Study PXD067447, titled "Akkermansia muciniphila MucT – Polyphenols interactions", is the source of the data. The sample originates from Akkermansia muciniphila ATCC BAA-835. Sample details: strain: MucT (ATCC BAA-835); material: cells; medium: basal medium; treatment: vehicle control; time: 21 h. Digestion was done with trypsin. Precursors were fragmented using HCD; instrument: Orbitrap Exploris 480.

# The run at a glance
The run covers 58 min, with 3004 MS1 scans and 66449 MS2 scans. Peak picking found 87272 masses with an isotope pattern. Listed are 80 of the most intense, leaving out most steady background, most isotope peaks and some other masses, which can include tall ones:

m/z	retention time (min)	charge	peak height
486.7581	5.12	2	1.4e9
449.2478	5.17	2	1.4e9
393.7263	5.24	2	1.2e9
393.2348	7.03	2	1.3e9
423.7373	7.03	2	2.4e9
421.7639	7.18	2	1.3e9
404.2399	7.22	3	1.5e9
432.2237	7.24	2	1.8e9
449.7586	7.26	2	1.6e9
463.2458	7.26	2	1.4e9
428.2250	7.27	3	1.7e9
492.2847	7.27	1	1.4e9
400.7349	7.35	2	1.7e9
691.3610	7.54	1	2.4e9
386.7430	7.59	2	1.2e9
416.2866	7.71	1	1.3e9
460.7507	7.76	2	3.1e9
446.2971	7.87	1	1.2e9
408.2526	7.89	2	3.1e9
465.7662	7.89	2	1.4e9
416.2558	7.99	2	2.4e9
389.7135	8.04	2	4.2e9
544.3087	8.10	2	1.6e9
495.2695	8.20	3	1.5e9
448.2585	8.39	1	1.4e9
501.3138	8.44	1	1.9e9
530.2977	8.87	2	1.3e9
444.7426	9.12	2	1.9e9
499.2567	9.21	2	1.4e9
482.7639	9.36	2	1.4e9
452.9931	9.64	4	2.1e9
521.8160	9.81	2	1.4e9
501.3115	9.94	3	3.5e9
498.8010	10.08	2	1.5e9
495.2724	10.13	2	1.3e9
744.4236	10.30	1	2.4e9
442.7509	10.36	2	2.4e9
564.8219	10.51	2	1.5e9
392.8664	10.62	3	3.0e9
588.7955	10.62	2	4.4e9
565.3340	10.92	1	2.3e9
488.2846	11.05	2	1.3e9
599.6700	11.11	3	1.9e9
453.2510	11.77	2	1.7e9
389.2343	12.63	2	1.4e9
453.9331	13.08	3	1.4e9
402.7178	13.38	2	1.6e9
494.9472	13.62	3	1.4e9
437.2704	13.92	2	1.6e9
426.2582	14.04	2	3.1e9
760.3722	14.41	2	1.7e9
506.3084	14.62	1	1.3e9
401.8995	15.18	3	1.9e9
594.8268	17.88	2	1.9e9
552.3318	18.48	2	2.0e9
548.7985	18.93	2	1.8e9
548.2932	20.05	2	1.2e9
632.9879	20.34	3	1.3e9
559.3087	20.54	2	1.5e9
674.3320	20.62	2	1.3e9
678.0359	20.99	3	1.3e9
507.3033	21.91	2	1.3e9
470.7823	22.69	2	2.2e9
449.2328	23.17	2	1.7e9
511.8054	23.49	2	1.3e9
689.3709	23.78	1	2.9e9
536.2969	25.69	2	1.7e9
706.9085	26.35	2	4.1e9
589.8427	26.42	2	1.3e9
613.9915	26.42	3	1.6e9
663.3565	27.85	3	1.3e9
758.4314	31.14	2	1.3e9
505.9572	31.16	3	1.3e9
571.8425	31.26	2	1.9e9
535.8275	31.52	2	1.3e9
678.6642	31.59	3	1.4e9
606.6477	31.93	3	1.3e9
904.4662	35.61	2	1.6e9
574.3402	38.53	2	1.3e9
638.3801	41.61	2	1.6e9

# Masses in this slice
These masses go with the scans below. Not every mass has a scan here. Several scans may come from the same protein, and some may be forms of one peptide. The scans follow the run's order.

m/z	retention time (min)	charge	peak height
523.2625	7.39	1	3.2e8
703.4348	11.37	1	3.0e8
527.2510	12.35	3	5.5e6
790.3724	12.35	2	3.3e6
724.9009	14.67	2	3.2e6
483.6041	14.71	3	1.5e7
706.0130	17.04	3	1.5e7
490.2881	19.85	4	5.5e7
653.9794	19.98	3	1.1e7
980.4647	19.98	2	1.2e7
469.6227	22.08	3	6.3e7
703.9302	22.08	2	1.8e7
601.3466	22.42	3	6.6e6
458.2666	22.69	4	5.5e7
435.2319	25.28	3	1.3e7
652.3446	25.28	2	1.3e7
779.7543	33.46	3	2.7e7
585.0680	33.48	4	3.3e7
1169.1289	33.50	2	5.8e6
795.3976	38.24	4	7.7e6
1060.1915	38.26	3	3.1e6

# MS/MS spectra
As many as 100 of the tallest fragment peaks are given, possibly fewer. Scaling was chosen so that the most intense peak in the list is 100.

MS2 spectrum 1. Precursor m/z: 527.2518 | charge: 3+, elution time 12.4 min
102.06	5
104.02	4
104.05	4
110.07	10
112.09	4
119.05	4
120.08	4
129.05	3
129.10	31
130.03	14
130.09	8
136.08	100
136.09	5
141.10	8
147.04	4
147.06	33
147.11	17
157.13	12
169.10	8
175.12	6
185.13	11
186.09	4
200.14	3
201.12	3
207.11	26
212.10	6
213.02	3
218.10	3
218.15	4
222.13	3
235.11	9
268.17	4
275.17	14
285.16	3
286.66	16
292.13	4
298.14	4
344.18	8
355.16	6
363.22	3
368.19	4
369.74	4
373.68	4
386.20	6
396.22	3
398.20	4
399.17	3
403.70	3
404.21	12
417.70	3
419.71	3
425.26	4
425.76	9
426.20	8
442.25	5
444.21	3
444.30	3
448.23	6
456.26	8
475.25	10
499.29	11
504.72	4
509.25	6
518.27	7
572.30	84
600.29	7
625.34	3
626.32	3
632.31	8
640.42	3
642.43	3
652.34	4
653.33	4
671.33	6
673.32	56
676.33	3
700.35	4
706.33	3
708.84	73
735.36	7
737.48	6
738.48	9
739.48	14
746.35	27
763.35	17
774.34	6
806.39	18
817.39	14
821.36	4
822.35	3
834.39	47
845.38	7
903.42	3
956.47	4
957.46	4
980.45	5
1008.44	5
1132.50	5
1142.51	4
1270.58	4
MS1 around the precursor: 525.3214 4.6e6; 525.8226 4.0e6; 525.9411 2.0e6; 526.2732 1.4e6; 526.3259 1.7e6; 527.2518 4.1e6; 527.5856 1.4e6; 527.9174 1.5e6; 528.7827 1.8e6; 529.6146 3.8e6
Annotation: 147.11 [y1 +K]; 218.15 [y2 +A]; 275.17 [y3 +G]; 404.21 [y4 +E]; 475.25 [y5 +A]; 572.30 [y6 +P]; 286.66 [y6++]; 746.35 [y7 +C(pam)]; 373.68 [y7++]; 817.39 [y8 +A]; 1132.50 [y11 +PSM]; 673.32 [y13++ +GR]; 708.84 [y14++ +A]; 235.11 [b2 +YA]; 292.13 [b3 +G]; 448.23 [b4 +R]; 632.31 [b6 +PS]; 763.35 [b7 +M]; 834.39 [b8 +A]; 417.70 [b8++]; 1008.44 [b9 +C(pam)]; 504.72 [b9++]; 129.10 [y1-H2O]; 130.09 [y1-NH3]; 200.14 [y2-H2O]; 201.12 [y2-NH3]; 386.20 [y4-H2O]; 207.11 [a2]; 735.36 [a7]; 806.39 [a8]; 980.45 [a9]; 141.10 [PA-CO internal]; 169.10 [PA internal]; 298.14 [PAE internal]; 355.16 [PAEG internal]; 426.20 [PAEGA internal]; 102.06 [immonium E]; 104.05 [immonium M]; 112.09 [immonium R-NH3]; 136.08 [immonium Y]
Leading candidate: YAGRPSMAC(pam)PAEGAK (90%)

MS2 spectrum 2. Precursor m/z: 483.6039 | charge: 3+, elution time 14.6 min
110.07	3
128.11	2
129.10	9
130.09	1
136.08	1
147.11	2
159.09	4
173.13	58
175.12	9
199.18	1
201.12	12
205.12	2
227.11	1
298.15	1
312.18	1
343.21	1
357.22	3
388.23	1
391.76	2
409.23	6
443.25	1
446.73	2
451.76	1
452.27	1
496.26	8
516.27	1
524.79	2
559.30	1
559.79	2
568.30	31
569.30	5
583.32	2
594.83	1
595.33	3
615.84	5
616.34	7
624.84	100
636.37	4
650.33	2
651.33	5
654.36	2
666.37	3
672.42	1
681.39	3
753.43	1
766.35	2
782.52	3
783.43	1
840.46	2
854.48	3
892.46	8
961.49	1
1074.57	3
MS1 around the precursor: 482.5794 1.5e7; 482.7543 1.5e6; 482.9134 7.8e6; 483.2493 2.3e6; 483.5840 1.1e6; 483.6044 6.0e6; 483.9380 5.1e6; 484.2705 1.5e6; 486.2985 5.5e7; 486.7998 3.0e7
Annotation: 175.12 [y1 +R]; 312.18 [y2 +H]; 409.23 [y3 +P]; 205.12 [y3++]; 496.26 [y4 +S]; 595.33 [y5 +V]; 666.37 [y6 +A]; 892.46 [y8 +PE]; 446.73 [y8++]; 524.79 [y9++ +R]; 568.30 [y10++ +S]; 624.84 [y11++ +L]; 681.39 [y12++ +L]; 201.12 [b2 +SL]; 783.43 [b7]; 854.48 [b8 +A]; 516.27 [y9-NH3++]; 559.30 [y10-H2O++]; 559.79 [y10-NH3++]; 615.84 [y11-H2O++]; 616.34 [y11-NH3++]; 173.13 [a2]; 357.22 [LSR internal]; 110.07 [immonium H]
Leading candidate: SLLSRPEAVSPHR (99%)

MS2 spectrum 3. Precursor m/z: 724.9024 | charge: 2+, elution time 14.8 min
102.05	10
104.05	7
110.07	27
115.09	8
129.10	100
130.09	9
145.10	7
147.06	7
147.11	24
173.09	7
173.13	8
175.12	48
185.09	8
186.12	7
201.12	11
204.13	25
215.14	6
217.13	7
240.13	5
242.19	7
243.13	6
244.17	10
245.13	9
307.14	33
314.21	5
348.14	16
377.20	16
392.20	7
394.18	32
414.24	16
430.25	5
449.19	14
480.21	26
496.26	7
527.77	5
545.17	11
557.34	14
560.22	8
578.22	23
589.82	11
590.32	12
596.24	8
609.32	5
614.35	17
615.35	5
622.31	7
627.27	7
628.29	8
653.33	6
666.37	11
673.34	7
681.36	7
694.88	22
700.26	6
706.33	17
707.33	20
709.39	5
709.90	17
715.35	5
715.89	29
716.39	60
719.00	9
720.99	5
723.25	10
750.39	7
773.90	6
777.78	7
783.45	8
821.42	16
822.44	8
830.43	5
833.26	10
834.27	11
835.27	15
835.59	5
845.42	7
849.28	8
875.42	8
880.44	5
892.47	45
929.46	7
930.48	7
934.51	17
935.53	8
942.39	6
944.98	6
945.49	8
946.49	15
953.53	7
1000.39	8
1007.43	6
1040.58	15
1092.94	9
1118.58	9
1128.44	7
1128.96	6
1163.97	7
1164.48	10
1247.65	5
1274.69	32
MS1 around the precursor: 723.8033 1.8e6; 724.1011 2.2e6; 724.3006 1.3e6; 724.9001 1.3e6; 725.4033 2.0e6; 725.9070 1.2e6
The same neutral mass as scan 2, in a different charge state and at about the same time. Recurring here: that scan's b2, y1, y4, y6 and y8.
Annotation: 175.12 [y1 +R]; 496.26 [y4 +SPH]; 666.37 [y6 +AV]; 892.47 [y8 +PE]; 201.12 [b2 +SL]; 314.21 [b3 +L]; 557.34 [b5 +SR]; 1040.58 [b10]; 1274.69 [b12 +PH]; 392.20 [y3-NH3]; 1118.58 [y10-NH3]; 935.53 [b9-H2O]; 173.13 [a2]; 716.39 [parent-NH3++]; 102.05 [immonium E]; 110.07 [immonium H]
Leading candidate: SLLSRPEAVSPHR (99%)

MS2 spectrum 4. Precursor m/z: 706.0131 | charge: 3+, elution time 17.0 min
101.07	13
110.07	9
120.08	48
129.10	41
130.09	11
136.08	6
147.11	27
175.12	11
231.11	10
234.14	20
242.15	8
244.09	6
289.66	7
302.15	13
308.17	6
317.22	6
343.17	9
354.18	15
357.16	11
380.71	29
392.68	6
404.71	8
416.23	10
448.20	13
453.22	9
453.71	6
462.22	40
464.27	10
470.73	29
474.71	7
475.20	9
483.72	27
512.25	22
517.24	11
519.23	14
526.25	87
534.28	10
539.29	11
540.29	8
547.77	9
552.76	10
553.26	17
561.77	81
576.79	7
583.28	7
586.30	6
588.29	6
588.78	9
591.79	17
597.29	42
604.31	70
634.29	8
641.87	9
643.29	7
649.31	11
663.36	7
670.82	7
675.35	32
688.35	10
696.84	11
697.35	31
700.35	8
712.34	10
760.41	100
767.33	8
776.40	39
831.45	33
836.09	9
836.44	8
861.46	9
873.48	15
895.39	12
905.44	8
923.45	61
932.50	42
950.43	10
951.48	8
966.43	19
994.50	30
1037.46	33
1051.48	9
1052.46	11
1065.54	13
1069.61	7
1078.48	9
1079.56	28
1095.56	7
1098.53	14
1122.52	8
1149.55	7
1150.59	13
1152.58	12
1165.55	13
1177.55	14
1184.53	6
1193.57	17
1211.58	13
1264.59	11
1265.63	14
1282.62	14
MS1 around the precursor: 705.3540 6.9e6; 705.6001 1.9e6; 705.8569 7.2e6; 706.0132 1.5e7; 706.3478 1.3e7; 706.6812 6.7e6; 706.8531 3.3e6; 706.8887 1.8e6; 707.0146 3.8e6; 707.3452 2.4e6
Annotation: 147.11 [y1 +K]; 604.31 [y5]; 675.35 [y6 +A]; 776.40 [y7 +T]; 994.50 [y9 +AF]; 1065.54 [y10 +A]; 464.27 [b4]; 289.66 [b5++ +N]; 354.18 [b6++ +E]; 404.71 [b7++ +T]; 462.22 [b8++ +D]; 526.25 [b9++ +Q]; 1122.52 [b10 +A]; 561.77 [b10++]; 1193.57 [b11 +A]; 597.29 [b11++]; 670.82 [b12++ +F]; 129.10 [y1-H2O]; 130.09 [y1-NH3]; 586.30 [y5-H2O]; 588.29 [y11-H2O++]; 453.22 [b8-H2O++]; 517.24 [b9-H2O++]; 552.76 [b10-H2O++]; 553.26 [b10-NH3++]; 712.34 [b13-H2O++]; 244.09 [NE internal]; 308.17 [LGH internal]; 357.16 [PMQ internal]; 101.07 [immonium Q]; 110.07 [immonium H]; 120.08 [immonium F]
Leading candidate: RLGHNETDQAAFTAPMQTK (50%); alternatively LGHNETDQAAFTAPMQTKR (50%)
Further peaks fit a co-eluting peptide: EGRPVPPQYAGLK (2+), giving 317.22 [y3]; 343.17 [b3]; 539.29 [b5]; 861.46 [b8]; 873.48 [y8]; 1069.61 [y10]; 1095.56 [b10]; 1152.58 [b11]

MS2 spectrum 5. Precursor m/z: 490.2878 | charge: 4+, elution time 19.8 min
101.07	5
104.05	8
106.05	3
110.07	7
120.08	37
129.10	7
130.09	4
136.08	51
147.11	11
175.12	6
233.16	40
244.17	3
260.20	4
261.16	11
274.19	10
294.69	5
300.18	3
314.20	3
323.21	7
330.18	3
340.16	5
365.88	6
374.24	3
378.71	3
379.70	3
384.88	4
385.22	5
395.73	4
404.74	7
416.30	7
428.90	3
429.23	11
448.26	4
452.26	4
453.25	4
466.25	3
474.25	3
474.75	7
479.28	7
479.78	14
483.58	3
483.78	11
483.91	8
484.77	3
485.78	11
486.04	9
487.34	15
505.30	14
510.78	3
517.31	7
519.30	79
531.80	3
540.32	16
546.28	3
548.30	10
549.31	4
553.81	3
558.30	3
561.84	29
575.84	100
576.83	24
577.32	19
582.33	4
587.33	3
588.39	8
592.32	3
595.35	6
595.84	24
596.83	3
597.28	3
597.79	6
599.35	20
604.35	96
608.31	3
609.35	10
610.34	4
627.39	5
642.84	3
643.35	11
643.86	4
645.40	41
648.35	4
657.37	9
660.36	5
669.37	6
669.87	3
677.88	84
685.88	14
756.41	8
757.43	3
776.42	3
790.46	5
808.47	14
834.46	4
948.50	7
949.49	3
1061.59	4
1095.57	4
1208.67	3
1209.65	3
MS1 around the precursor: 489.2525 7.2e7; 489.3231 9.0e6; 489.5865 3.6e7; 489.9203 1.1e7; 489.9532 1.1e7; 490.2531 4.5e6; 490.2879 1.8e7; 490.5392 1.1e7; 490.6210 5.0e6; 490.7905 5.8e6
Annotation: 147.11 [y1 +K]; 416.30 [y3 +LR]; 487.34 [y4 +A]; 244.17 [y4++]; 588.39 [y5 +T]; 294.69 [y5++]; 645.40 [y6 +G]; 323.21 [y6++]; 808.47 [y7 +Y]; 404.74 [y7++]; 448.26 [b8++]; 483.78 [b9++ +A]; 519.30 [b10++ +A]; 575.84 [b11++ +L]; 657.37 [b12++ +Y]; 685.88 [b13++ +G]; 129.10 [y1-H2O]; 130.09 [y1-NH3]; 627.39 [y6-H2O]; 314.20 [y6-H2O++]; 790.46 [y7-H2O]; 395.73 [y7-H2O++]; 452.26 [b4-H2O]; 453.25 [b4-NH3]; 609.35 [b5-NH3]; 510.78 [b10-NH3++]; 485.78 [parent-H2O++++]; 486.04 [parent-NH3++++]; 136.08 [immonium Y]
Leading candidate: RIEARPTAAALYGTALRK (99%)

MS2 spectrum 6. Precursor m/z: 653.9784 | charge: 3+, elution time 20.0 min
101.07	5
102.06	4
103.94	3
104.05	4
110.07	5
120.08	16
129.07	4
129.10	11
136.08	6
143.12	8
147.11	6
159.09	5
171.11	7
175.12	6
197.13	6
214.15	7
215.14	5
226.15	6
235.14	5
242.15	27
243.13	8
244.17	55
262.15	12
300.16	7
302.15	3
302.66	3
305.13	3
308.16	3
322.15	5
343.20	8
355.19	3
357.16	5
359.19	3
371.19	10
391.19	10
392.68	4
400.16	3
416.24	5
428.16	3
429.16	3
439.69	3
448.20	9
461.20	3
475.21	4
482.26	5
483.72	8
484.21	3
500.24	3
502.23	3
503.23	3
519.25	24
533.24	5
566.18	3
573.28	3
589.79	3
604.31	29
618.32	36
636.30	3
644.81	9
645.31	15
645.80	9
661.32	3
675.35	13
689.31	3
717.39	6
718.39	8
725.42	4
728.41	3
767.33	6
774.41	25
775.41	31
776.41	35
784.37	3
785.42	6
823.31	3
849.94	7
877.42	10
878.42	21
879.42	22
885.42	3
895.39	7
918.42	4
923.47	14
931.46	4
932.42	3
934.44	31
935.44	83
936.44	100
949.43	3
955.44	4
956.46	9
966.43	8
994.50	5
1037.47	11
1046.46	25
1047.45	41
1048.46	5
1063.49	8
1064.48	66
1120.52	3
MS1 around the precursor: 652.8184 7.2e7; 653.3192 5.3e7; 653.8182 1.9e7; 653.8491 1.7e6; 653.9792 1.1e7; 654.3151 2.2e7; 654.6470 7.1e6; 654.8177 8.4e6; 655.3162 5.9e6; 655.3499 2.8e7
Annotation: 147.11 [y1 +K]; 604.31 [y5]; 302.66 [y5++]; 675.35 [y6 +A]; 923.47 [y8 +FT]; 994.50 [y9 +A]; 171.11 [b2 +LG]; 767.33 [b7]; 895.39 [b8 +Q]; 448.20 [b8++]; 966.43 [b9 +A]; 483.72 [b9++]; 1037.47 [b10 +A]; 129.10 [y1-H2O]; 359.19 [y3-NH3]; 533.24 [b5-H2O]; 439.69 [b8-NH3++]; 475.21 [b9-NH3++]; 143.12 [a2]; 101.07 [immonium Q]; 102.06 [immonium E]; 104.05 [immonium M]; 110.07 [immonium H]; 120.08 [immonium F]
Leading candidate: LGHNETDQAAFTAPMQTK (99%)
Further peaks fit a co-eluting peptide: AGLEGCGVVQESR (2+), giving 129.07 [b2]; 175.12 [y1]; 242.15 [b3]; 262.15 [y2]; 371.19 [b4]; 391.19 [y3]; 519.25 [y4]; 618.32 [y5]; 717.39 [y6]; 774.41 [y7]; 877.42 [y8]; 934.44 [y9]; 1063.49 [y10]

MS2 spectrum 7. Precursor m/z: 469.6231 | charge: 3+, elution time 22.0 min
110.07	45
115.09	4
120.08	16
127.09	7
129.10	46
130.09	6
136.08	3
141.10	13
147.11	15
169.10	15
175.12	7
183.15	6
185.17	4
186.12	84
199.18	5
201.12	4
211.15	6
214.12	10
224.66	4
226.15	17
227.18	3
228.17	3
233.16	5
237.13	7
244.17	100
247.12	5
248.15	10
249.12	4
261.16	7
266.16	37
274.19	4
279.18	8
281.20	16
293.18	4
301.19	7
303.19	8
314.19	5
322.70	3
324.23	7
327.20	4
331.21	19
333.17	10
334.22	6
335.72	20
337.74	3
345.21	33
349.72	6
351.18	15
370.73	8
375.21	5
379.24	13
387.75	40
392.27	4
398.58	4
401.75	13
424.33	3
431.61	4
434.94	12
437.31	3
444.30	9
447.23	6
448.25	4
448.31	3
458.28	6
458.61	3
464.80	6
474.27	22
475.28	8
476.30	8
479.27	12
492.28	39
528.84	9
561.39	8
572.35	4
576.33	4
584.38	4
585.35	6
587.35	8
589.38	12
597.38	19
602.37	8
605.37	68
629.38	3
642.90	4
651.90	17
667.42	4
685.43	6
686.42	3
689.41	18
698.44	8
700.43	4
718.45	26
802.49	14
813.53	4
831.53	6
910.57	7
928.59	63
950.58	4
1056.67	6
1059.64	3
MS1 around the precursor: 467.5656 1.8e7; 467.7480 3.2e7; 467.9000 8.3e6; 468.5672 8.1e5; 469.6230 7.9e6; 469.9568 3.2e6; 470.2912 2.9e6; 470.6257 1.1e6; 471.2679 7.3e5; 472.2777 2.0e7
Annotation: 147.11 [y1 +K]; 244.17 [y2 +P]; 345.21 [y3 +T]; 492.28 [y4 +F]; 605.37 [y5 +I]; 303.19 [y5++]; 718.45 [y6 +I]; 831.53 [y7 +L]; 928.59 [y8 +P]; 464.80 [y8++]; 1056.67 [y9 +K]; 528.84 [y9++]; 597.38 [y10++ +H]; 398.58 [y10+++]; 431.61 [y11+++ +V]; 214.12 [b2 +NV]; 351.18 [b3 +H]; 479.27 [b4 +K]; 576.33 [b5 +P]; 689.41 [b6 +L]; 802.49 [b7 +I]; 401.75 [b7++]; 129.10 [y1-H2O]; 130.09 [y1-NH3]; 226.15 [y2-H2O]; 327.20 [y3-H2O]; 474.27 [y4-H2O]; 587.35 [y5-H2O]; 700.43 [y6-H2O]; 813.53 [y7-H2O]; 333.17 [b3-H2O]; 186.12 [a2]; 183.15 [PL-CO internal]; 199.18 [LI-CO internal]; 211.15 [PL internal]; 227.18 [LI internal]; 233.16 [IF-CO internal]; 237.13 [VH internal]; 249.12 [FT internal]; 261.16 [IF internal]; 266.16 [HK internal]; 324.23 [PLI internal]; 437.31 [PLII internal]; 476.30 [HKPL internal]; 584.38 [PLIIF internal]; 685.43 [PLIIFT internal]; 110.07 [immonium H]; 120.08 [immonium F]
Leading candidate: NVHKPLIIFTPK (99%)

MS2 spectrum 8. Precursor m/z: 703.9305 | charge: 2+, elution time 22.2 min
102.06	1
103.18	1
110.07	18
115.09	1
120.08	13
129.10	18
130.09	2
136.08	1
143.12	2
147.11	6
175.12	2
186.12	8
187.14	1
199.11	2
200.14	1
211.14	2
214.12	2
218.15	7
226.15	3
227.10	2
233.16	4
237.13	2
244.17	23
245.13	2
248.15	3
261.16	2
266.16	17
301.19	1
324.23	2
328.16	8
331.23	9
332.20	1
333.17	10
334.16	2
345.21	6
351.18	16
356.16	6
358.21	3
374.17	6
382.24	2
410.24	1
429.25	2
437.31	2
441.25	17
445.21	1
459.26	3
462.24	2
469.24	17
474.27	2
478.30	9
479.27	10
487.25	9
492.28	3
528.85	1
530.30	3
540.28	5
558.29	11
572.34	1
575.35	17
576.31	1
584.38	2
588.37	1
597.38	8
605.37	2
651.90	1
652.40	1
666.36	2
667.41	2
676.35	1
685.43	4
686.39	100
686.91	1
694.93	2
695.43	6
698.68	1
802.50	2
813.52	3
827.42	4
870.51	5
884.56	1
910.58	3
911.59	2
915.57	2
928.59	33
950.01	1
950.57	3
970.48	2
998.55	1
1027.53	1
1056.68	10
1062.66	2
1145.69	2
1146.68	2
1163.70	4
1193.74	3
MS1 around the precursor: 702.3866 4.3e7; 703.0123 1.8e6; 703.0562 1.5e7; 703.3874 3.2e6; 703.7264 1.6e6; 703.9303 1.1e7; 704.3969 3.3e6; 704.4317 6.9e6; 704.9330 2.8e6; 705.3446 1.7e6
Same neutral mass as scan 7, in a different charge state and at about the same time. Shared peaks include that scan's y2, y3, y4, y5, y8, y9, y9++ and y10++.
Annotation: 147.11 [y1 +K]; 244.17 [y2 +P]; 345.21 [y3 +T]; 492.28 [y4 +F]; 605.37 [y5 +I]; 928.59 [y8 +PLI]; 1056.68 [y9 +K]; 528.85 [y9++]; 1193.74 [y10 +H]; 597.38 [y10++]; 214.12 [b2 +NV]; 351.18 [b3 +H]; 479.27 [b4 +K]; 802.50 [b7 +PLI]; 915.57 [b8 +I]; 1062.66 [b9 +F]; 1163.70 [b10 +T]; 129.10 [y1-H2O]; 130.09 [y1-NH3]; 226.15 [y2-H2O]; 474.27 [y4-H2O]; 813.52 [y7-H2O]; 910.58 [y8-H2O]; 588.37 [y10-H2O++]; 333.17 [b3-H2O]; 334.16 [b3-NH3]; 462.24 [b4-NH3]; 1145.69 [b10-H2O]; 1146.68 [b10-NH3]; 186.12 [a2]; 694.93 [parent-H2O++]; 324.23 [PLI internal]; 437.31 [PLII internal]; 459.26 [IFTP internal]; 584.38 [PLIIF internal]; 685.43 [PLIIFT internal]; 110.07 [immonium H]; 120.08 [immonium F]
Leading candidate: NVHKPLIIFTPK (99%)

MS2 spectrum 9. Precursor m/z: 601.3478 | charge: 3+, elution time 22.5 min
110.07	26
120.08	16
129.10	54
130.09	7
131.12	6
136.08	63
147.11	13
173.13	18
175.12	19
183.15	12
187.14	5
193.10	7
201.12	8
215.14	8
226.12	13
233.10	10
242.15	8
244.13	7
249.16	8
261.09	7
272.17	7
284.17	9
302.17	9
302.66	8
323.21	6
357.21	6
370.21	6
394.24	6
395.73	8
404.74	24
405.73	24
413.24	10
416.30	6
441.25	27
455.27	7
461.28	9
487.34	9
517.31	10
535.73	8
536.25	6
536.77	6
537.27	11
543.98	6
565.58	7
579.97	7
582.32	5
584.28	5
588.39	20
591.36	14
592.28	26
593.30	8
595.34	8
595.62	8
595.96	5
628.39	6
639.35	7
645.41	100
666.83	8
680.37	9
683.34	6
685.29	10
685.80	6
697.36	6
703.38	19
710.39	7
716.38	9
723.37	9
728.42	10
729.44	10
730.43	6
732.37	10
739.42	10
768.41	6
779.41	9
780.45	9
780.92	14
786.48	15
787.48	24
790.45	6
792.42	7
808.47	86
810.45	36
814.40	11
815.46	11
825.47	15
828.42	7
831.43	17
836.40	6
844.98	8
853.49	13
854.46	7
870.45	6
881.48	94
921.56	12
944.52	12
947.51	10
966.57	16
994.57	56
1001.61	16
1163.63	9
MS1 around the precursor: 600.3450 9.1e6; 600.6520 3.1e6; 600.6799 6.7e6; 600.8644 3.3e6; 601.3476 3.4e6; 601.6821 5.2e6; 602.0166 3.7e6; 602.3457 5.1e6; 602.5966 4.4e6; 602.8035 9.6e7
Against scan 5, this peptide measures about 156.10 Da lighter. Recurring here: that scan's y1, y3, y4, y5, y6, y6++, y7 and y7++. Moved by the same mass, divided by the ion's charge: that scan's b8++ to 370.21 (b7++ here), b9++ to 405.73 (b8++ here), b10++ to 441.25 (b9++ here).
Annotation: 147.11 [y1 +K]; 416.30 [y3 +LR]; 487.34 [y4 +A]; 588.39 [y5 +T]; 645.41 [y6 +G]; 323.21 [y6++]; 808.47 [y7 +Y]; 404.74 [y7++]; 921.56 [y8 +L]; 461.28 [y8++]; 780.45 [y15++]; 844.98 [y16++ +E]; 284.17 [b5++]; 739.42 [b7 +TA]; 370.21 [b7++]; 810.45 [b8 +A]; 405.73 [b8++]; 881.48 [b9 +A]; 441.25 [b9++]; 994.57 [b10 +L]; 129.10 [y1-H2O]; 130.09 [y1-NH3]; 790.45 [y7-H2O]; 395.73 [y7-H2O++]; 215.14 [a2]; 853.49 [a9]; 966.57 [a10]; 595.34 [parent-H2O+++]; 226.12 [TAA-H2O internal]; 244.13 [TAA internal]; 136.08 [immonium Y]
Leading candidate: IEARPTAAALYGTALRK (99%)

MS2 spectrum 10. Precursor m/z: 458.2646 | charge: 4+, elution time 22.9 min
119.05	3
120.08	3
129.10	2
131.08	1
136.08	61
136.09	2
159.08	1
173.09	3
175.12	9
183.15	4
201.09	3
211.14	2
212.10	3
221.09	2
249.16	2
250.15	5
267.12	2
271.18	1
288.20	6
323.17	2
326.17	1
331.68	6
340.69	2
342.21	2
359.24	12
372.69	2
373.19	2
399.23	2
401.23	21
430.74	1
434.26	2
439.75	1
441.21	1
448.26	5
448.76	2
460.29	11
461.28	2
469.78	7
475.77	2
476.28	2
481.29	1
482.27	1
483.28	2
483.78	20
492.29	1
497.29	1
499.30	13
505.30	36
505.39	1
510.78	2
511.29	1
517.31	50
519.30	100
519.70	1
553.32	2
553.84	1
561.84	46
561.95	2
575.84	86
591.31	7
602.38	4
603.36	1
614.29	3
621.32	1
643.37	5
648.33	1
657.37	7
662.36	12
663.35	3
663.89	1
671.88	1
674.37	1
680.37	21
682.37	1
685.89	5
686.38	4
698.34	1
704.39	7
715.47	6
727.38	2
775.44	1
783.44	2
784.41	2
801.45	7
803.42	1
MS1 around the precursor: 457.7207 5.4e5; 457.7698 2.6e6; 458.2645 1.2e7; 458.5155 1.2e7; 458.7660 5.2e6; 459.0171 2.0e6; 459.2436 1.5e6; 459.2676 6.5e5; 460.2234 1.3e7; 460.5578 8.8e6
Compared with scan 5, the neutral mass is about 128.09 Da lighter. Recurring here: scan 5's b8++, b9++, b10++, b11++, b12++ and b13++. Moved by the same mass: scan 5's y3 to 288.20 (y2 here), y4 to 359.24 (y3 here), y5 to 460.29 (y4 here), y6 to 517.31 (y5 here), y7 to 680.37 (y6 here).
Annotation: 175.12 [y1 +R]; 288.20 [y2 +L]; 359.24 [y3 +A]; 460.29 [y4 +T]; 517.31 [y5 +G]; 680.37 [y6 +Y]; 340.69 [y6++]; 399.23 [b3 +RIE]; 448.26 [b8++]; 483.78 [b9++ +A]; 519.30 [b10++ +A]; 575.84 [b11++ +L]; 657.37 [b12++ +Y]; 685.89 [b13++ +G]; 271.18 [y2-NH3]; 342.21 [y3-NH3]; 499.30 [y5-H2O]; 250.15 [y5-H2O++]; 662.36 [y6-H2O]; 331.68 [y6-H2O++]; 775.44 [y7-H2O]; 671.88 [y13-H2O++]; 439.75 [b8-NH3++]; 510.78 [b10-NH3++]; 131.08 [GT-CO internal]; 159.08 [GT internal]; 173.09 [TA internal]; 201.09 [EA internal]; 221.09 [YG internal]; 136.08 [immonium Y]
Leading candidate: RIEARPTAAALYGTALR (99%)
Further peaks fit a co-eluting peptide: IPLDISTR (2+), giving 211.14 [b2]; 476.28 [y4]; 591.31 [y5]; 704.39 [y6]; 801.45 [y7]

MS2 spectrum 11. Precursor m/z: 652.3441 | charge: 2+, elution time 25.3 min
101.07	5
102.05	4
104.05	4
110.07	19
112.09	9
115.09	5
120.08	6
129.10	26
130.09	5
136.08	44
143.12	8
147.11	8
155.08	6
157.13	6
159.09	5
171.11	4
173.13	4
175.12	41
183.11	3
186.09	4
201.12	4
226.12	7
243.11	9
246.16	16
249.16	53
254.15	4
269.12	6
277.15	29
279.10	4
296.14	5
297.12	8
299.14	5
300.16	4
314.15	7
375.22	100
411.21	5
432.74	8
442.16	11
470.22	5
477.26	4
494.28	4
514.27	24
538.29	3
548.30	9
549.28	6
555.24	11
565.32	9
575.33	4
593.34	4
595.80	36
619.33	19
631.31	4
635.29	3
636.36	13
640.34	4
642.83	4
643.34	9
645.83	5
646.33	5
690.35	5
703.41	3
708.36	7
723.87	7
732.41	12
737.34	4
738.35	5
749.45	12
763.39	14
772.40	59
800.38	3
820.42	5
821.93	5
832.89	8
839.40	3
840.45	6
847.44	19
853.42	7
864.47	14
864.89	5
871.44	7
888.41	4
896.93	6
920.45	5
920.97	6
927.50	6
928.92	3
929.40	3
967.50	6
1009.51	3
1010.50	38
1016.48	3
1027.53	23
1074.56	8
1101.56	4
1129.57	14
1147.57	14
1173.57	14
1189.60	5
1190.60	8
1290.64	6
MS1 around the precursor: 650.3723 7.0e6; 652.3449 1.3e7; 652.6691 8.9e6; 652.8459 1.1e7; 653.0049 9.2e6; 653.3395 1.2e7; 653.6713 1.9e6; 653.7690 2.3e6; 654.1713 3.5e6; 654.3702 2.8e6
Annotation: 175.12 [y1 +R]; 494.28 [y3 +YR]; 565.32 [y4 +A]; 636.36 [y5 +A]; 375.22 [y6++ +L]; 864.47 [y7 +D]; 432.74 [y7++]; 1027.53 [y8 +Y]; 514.27 [y8++]; 1190.60 [y9 +Y]; 595.80 [y9++]; 277.15 [b2 +IY]; 555.24 [b4 +YD]; 1129.57 [b9]; 477.26 [y3-NH3]; 548.30 [y4-NH3]; 619.33 [y5-NH3]; 732.41 [y6-NH3]; 847.44 [y7-NH3]; 1009.51 [y8-H2O]; 1010.50 [y8-NH3]; 1173.57 [y9-NH3]; 249.16 [a2]; 643.34 [parent-H2O++]; 279.10 [YD internal]; 300.16 [DLA internal]; 442.16 [YYD internal]; 112.09 [immonium R-NH3]; 136.08 [immonium Y]
Leading candidate: IYYDLAAYRR (99%)
Further peaks fit a co-eluting peptide: ANGAVPGVTDFSHTLDRAK (3+), giving 147.11 [y1]; 186.09 [b2]; 243.11 [b3]; 314.15 [b4]; 703.41 [y6]; 927.50 [y8]; 1189.60 [y10]; 1290.64 [y11]

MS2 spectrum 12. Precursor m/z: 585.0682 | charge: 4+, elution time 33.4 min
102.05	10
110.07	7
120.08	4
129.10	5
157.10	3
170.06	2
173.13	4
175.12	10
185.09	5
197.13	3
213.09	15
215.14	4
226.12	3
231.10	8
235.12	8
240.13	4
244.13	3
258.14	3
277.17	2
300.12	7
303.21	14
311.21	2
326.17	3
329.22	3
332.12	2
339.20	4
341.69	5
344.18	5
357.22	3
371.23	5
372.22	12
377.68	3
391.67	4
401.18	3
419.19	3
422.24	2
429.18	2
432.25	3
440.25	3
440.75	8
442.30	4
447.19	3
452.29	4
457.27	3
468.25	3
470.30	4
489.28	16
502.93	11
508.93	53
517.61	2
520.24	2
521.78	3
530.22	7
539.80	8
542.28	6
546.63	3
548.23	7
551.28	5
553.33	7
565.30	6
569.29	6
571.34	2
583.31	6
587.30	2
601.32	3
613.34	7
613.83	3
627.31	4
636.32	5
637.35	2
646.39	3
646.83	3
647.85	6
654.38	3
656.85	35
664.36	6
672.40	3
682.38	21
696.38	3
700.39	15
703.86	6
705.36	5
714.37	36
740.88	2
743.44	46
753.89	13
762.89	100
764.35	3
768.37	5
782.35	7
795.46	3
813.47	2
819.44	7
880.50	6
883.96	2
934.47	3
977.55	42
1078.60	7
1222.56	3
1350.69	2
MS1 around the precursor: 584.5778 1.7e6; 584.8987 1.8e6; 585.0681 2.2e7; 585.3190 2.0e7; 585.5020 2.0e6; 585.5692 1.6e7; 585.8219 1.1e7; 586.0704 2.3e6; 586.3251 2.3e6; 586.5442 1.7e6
Annotation: 175.12 [y1 +R]; 303.21 [y2 +K]; 432.25 [y3 +E]; 646.39 [y5 +TL]; 743.44 [y6 +P]; 372.22 [y6++]; 880.50 [y7 +H]; 440.75 [y7++]; 977.55 [y8 +P]; 489.28 [y8++]; 1078.60 [y9 +T]; 539.80 [y9++]; 613.34 [y10++ +F]; 656.85 [y11++ +S]; 714.37 [y12++ +D]; 762.89 [y13++ +P]; 508.93 [y13+++]; 819.44 [y14++ +L]; 546.63 [y14+++]; 883.96 [y15++ +E]; 934.47 [y16++ +T]; 157.10 [b2 +VG]; 244.13 [b3 +S]; 470.30 [b5 +IL]; 700.39 [b7 +TE]; 813.47 [b8 +L]; 647.85 [y11-H2O++]; 705.36 [y12-H2O++]; 753.89 [y13-H2O++]; 226.12 [b3-H2O]; 339.20 [b4-H2O]; 452.29 [b5-H2O]; 553.33 [b6-H2O]; 682.38 [b7-H2O]; 795.46 [b8-H2O]; 129.10 [a2]; 442.30 [a5]; 672.40 [a7]; 185.09 [PD-CO internal]; 197.13 [LT-H2O internal]; 213.09 [PD internal]; 215.14 [LT internal]; 231.10 [TE internal]; 235.12 [PH internal]; 240.13 [EK-H2O internal]; 258.14 [EK internal]; 300.12 [PDS internal]; 326.17 [LPD internal]; 344.18 [LTE internal]; 371.23 [LEK internal]; 447.19 [PDSF internal]; 457.27 [ILTE internal]; 548.23 [PDSFT internal]; 102.05 [immonium E]; 110.07 [immonium H]; 120.08 [immonium F]
Leading candidate: VGSILTELPDSFTPHPTLEKR (99%)

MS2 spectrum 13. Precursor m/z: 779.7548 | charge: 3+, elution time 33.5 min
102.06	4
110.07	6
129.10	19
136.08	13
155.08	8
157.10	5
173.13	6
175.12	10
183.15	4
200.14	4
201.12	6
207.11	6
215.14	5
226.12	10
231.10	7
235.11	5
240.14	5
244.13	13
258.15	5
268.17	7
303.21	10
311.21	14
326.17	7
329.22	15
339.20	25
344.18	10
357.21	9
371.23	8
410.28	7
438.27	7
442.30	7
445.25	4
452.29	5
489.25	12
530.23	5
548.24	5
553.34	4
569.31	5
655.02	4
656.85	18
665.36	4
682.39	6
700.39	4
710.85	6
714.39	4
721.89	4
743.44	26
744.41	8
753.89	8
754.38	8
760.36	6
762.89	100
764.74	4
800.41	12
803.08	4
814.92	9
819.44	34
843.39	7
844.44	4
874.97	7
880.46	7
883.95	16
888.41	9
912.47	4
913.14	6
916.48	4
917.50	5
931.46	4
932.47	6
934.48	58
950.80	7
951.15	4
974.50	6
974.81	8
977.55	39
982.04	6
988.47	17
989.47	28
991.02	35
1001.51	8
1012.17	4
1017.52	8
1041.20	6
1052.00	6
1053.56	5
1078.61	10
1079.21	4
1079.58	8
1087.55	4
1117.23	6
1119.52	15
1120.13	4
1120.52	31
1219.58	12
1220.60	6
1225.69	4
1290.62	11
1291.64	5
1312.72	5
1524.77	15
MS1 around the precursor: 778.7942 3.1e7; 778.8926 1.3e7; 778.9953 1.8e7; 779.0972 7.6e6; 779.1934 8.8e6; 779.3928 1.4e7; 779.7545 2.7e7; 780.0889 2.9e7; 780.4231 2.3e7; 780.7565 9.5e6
Same neutral mass as scan 12, at another charge and at about the same time. Shared peaks include that scan's y6, y8, y9, y11++, y13++, y14++, y15++ and y16++.
Annotation: 175.12 [y1 +R]; 303.21 [y2 +K]; 743.44 [y6]; 977.55 [y8 +PH]; 1078.61 [y9 +T]; 656.85 [y11++ +SF]; 1524.77 [y13 +PD]; 762.89 [y13++]; 819.44 [y14++ +L]; 883.95 [y15++ +E]; 934.48 [y16++ +T]; 991.02 [y17++ +L]; 157.10 [b2 +VG]; 244.13 [b3 +S]; 357.21 [b4 +I]; 700.39 [b7 +LTE]; 753.89 [y13-H2O++]; 754.38 [y13-NH3++]; 874.97 [y15-H2O++]; 226.12 [b3-H2O]; 339.20 [b4-H2O]; 452.29 [b5-H2O]; 553.34 [b6-H2O]; 682.39 [b7-H2O]; 129.10 [a2]; 329.22 [a4]; 173.13 [SI-CO internal]; 201.12 [SI internal]; 215.14 [LT internal]; 231.10 [TE internal]; 240.14 [EK-H2O internal]; 258.15 [EK internal]; 326.17 [LPD internal]; 344.18 [LTE internal]; 371.23 [LEK internal]; 102.06 [immonium E]; 110.07 [immonium H]
Leading candidate: VGSILTELPDSFTPHPTLEKR (99%)
Further peaks fit a co-eluting peptide: GPIAVMGMGPMGPVSR (2+), giving 155.08 [b2]; 268.17 [b3]; 438.27 [b5]; 569.31 [b6]; 800.41 [y8]; 988.47 [y10]

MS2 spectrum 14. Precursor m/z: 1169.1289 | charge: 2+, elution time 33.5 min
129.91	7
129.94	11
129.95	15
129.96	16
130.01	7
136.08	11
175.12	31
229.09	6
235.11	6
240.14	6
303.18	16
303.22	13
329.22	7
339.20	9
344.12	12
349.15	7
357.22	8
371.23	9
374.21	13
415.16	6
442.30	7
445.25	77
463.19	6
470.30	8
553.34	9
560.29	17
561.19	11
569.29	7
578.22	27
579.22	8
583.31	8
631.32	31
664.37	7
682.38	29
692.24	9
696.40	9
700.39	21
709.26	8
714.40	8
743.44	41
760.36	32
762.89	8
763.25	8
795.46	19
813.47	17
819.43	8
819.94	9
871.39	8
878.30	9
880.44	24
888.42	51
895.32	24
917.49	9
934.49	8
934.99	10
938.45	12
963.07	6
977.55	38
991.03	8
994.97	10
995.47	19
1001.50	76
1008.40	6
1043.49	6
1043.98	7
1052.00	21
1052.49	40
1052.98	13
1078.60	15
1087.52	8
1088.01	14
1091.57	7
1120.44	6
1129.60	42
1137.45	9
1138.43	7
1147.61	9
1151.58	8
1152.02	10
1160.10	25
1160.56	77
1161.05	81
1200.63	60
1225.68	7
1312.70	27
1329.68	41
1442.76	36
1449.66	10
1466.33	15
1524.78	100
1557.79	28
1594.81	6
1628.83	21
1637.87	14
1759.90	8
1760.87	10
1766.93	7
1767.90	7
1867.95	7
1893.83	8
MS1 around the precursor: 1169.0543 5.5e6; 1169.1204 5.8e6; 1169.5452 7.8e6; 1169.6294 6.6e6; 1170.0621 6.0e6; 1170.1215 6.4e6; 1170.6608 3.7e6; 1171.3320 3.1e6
Same neutral mass as scan 12, at another charge and at about the same time. Recurring here: scan 12's y1, y2, y6, y8, y9, y13++, y14++ and y16++.
Annotation: 175.12 [y1 +R]; 303.22 [y2 +K]; 743.44 [y6]; 977.55 [y8 +PH]; 1078.60 [y9 +T]; 1225.68 [y10 +F]; 1312.70 [y11 +S]; 1524.78 [y13 +PD]; 762.89 [y13++]; 1637.87 [y14 +L]; 819.43 [y14++]; 1867.95 [y16 +TE]; 934.49 [y16++]; 991.03 [y17++ +L]; 357.22 [b4]; 470.30 [b5 +L]; 700.39 [b7 +TE]; 813.47 [b8 +L]; 1594.81 [b15]; 339.20 [b4-H2O]; 553.34 [b6-H2O]; 682.38 [b7-H2O]; 795.46 [b8-H2O]; 329.22 [a4]; 442.30 [a5]; 371.23 [LEK internal]; 934.99 [y16++ 13C]
Leading candidate: VGSILTELPDSFTPHPTLEKR (99%)
Further peaks fit a co-eluting peptide: YANNDMADLEAKLQEADAAGAR (2+), giving 235.11 [b2]; 303.18 [y3]; 349.15 [b3]; 374.21 [y4]; 445.25 [y5]; 463.19 [b4]; 578.22 [b5]; 631.32 [y7]; 709.26 [b6]; 760.36 [y8]; 888.42 [y9]; 895.32 [b8]; 1001.50 [y10]; 1008.40 [b9]; 1129.60 [y11]; 1137.45 [b10]; 1200.63 [y12]; 1329.68 [y13]; 1442.76 [y14]; 1449.66 [b13]; 1557.79 [y15]; 1628.83 [y16]

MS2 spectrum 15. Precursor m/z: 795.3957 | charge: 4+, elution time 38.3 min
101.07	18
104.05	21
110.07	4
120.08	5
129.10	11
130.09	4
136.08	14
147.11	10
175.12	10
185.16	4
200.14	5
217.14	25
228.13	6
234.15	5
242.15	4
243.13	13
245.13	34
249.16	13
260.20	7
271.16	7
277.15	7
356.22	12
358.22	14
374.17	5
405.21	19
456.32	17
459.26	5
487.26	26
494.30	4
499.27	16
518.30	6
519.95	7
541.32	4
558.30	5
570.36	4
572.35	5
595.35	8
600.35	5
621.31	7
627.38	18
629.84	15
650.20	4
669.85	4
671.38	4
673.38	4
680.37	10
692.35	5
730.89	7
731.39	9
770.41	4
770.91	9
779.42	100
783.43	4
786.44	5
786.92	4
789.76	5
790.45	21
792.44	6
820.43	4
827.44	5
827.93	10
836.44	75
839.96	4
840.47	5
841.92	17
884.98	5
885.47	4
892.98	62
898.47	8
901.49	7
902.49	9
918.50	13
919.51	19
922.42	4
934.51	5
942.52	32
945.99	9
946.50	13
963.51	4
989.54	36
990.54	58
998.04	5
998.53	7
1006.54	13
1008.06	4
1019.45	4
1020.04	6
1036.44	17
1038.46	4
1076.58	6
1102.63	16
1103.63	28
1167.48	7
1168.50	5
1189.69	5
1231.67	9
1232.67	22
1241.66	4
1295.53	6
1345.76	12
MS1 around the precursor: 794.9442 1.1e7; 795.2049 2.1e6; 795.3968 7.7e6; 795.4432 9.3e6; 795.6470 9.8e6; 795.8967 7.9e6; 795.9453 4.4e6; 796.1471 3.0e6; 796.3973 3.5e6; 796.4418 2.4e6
Annotation: 175.12 [y1 +R]; 629.84 [y10++]; 680.37 [y11++ +T]; 730.89 [y12++ +T]; 779.42 [y13++ +P]; 519.95 [y13+++]; 836.44 [y14++ +N]; 892.98 [y15++ +I]; 942.52 [y16++ +V]; 1006.54 [y17++ +Q]; 277.15 [b2 +YL]; 405.21 [b3 +Q]; 518.30 [b4 +L]; 621.31 [b5 +C]; 1036.44 [b9]; 1167.48 [b10 +M]; 1295.53 [b11 +Q]; 1241.66 [y10-NH3]; 770.41 [y13-H2O++]; 770.91 [y13-NH3++]; 827.44 [y14-H2O++]; 827.93 [y14-NH3++]; 998.04 [y17-NH3++]; 249.16 [a2]; 200.14 [QV-CO internal]; 228.13 [QV internal]; 242.15 [LQ internal]; 101.07 [immonium Q]; 104.05 [immonium M]; 110.07 [immonium H]; 120.08 [immonium F]; 136.08 [immonium Y]; 998.53 [y17-NH3++ 13C]
Leading candidate: YLQLCADDNMQVINPTTPAQYFHALRR (99%)

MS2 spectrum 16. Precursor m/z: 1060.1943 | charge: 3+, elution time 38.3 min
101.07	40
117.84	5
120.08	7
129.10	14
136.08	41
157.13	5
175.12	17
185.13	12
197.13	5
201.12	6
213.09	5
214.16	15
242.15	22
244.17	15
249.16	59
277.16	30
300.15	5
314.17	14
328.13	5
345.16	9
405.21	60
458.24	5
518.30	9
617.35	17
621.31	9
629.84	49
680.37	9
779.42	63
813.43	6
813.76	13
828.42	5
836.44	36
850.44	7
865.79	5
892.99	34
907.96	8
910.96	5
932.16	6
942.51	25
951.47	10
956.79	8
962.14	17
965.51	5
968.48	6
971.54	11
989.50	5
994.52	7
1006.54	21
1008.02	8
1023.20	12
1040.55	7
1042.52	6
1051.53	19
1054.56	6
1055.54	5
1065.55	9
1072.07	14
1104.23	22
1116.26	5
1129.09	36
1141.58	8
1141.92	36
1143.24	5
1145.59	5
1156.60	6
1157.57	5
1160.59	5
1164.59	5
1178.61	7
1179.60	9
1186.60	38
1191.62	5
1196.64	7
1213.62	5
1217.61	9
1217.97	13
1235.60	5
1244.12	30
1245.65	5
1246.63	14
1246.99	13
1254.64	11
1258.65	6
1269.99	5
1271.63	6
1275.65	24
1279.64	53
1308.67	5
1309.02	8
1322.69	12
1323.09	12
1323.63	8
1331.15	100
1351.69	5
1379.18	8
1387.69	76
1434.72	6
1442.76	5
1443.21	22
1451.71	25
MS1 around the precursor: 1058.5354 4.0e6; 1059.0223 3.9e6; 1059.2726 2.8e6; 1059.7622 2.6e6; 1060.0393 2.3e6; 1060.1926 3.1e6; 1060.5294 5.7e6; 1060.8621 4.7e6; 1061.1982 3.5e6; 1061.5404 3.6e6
The same neutral mass as scan 15, in a different charge state and at about the same time. Shared peaks include scan 15's y1, y10++, y11++, y13++, y14++, y15++, y16++ and y17++.
Annotation: 175.12 [y1 +R]; 629.84 [y10++]; 680.37 [y11++ +T]; 779.42 [y13++ +PT]; 836.44 [y14++ +N]; 892.99 [y15++ +I]; 942.51 [y16++ +V]; 1006.54 [y17++ +Q]; 1072.07 [y18++ +M]; 1129.09 [y19++ +N]; 1186.60 [y20++ +D]; 1244.12 [y21++ +D]; 1279.64 [y22++ +A]; 1331.15 [y23++ +C]; 1387.69 [y24++ +L]; 1451.71 [y25++ +Q]; 277.16 [b2 +YL]; 405.21 [b3 +Q]; 518.30 [b4 +L]; 621.31 [b5 +C]; 1442.76 [y12-H2O]; 1235.60 [y21-NH3++]; 1379.18 [y24-NH3++]; 1443.21 [y25-NH3++]; 249.16 [a2]; 157.13 [AL-CO internal]; 185.13 [AL internal]; 214.16 [LQ-CO internal]; 242.15 [LQ internal]; 300.15 [PTT internal]; 345.16 [QLC internal]; 458.24 [LQLC internal]; 101.07 [immonium Q]; 120.08 [immonium F]; 136.08 [immonium Y]
Leading candidate: YLQLCADDNMQVINPTTPAQYFHALRR (99%)

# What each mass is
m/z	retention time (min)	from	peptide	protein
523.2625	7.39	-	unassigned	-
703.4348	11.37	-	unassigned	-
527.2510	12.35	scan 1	YAGRPSMAC(pam)PAEGAK	oxoglutarate dehydrogenase (succinyl-transferring) (B2UM67)
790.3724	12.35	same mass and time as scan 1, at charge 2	YAGRPSMAC(pam)PAEGAK	oxoglutarate dehydrogenase (succinyl-transferring) (B2UM67)
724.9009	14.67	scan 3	SLLSRPEAVSPHR	oxoglutarate dehydrogenase (succinyl-transferring) (B2UM67)
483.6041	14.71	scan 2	SLLSRPEAVSPHR	oxoglutarate dehydrogenase (succinyl-transferring) (B2UM67)
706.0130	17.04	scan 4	RLGHNETDQAAFTAPMQTK (uncertain)	oxoglutarate dehydrogenase (succinyl-transferring) (B2UM67), if the peptide is right
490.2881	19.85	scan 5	RIEARPTAAALYGTALRK	oxoglutarate dehydrogenase (succinyl-transferring) (B2UM67)
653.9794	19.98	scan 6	LGHNETDQAAFTAPMQTK	oxoglutarate dehydrogenase (succinyl-transferring) (B2UM67)
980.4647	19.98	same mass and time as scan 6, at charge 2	LGHNETDQAAFTAPMQTK	oxoglutarate dehydrogenase (succinyl-transferring) (B2UM67)
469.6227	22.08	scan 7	NVHKPLIIFTPK	oxoglutarate dehydrogenase (succinyl-transferring) (B2UM67)
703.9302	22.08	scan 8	NVHKPLIIFTPK	oxoglutarate dehydrogenase (succinyl-transferring) (B2UM67)
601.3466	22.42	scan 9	IEARPTAAALYGTALRK	oxoglutarate dehydrogenase (succinyl-transferring) (B2UM67)
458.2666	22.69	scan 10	RIEARPTAAALYGTALR	oxoglutarate dehydrogenase (succinyl-transferring) (B2UM67)
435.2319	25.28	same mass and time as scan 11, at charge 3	IYYDLAAYRR	oxoglutarate dehydrogenase (succinyl-transferring) (B2UM67)
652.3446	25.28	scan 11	IYYDLAAYRR	oxoglutarate dehydrogenase (succinyl-transferring) (B2UM67)
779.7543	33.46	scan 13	VGSILTELPDSFTPHPTLEKR	oxoglutarate dehydrogenase (succinyl-transferring) (B2UM67)
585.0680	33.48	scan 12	VGSILTELPDSFTPHPTLEKR	oxoglutarate dehydrogenase (succinyl-transferring) (B2UM67)
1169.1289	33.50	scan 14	VGSILTELPDSFTPHPTLEKR	oxoglutarate dehydrogenase (succinyl-transferring) (B2UM67)
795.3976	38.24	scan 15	YLQLCADDNMQVINPTTPAQYFHALRR	oxoglutarate dehydrogenase (succinyl-transferring) (B2UM67)
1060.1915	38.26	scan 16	YLQLCADDNMQVINPTTPAQYFHALRR	oxoglutarate dehydrogenase (succinyl-transferring) (B2UM67)

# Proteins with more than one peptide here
- Scans 1, 2, 3, 5, 6, 7, 8, 9, 10, 11, 12, 13, 14, 15 and 16: 10 peptides of oxoglutarate dehydrogenase (succinyl-transferring) (Amuc_1693, B2UM67). These scans cover residues 442-477, 542-562, 723-749, 754-778, 811-820 and 886-900 of its 921 residues. Scan 4 may belong here too.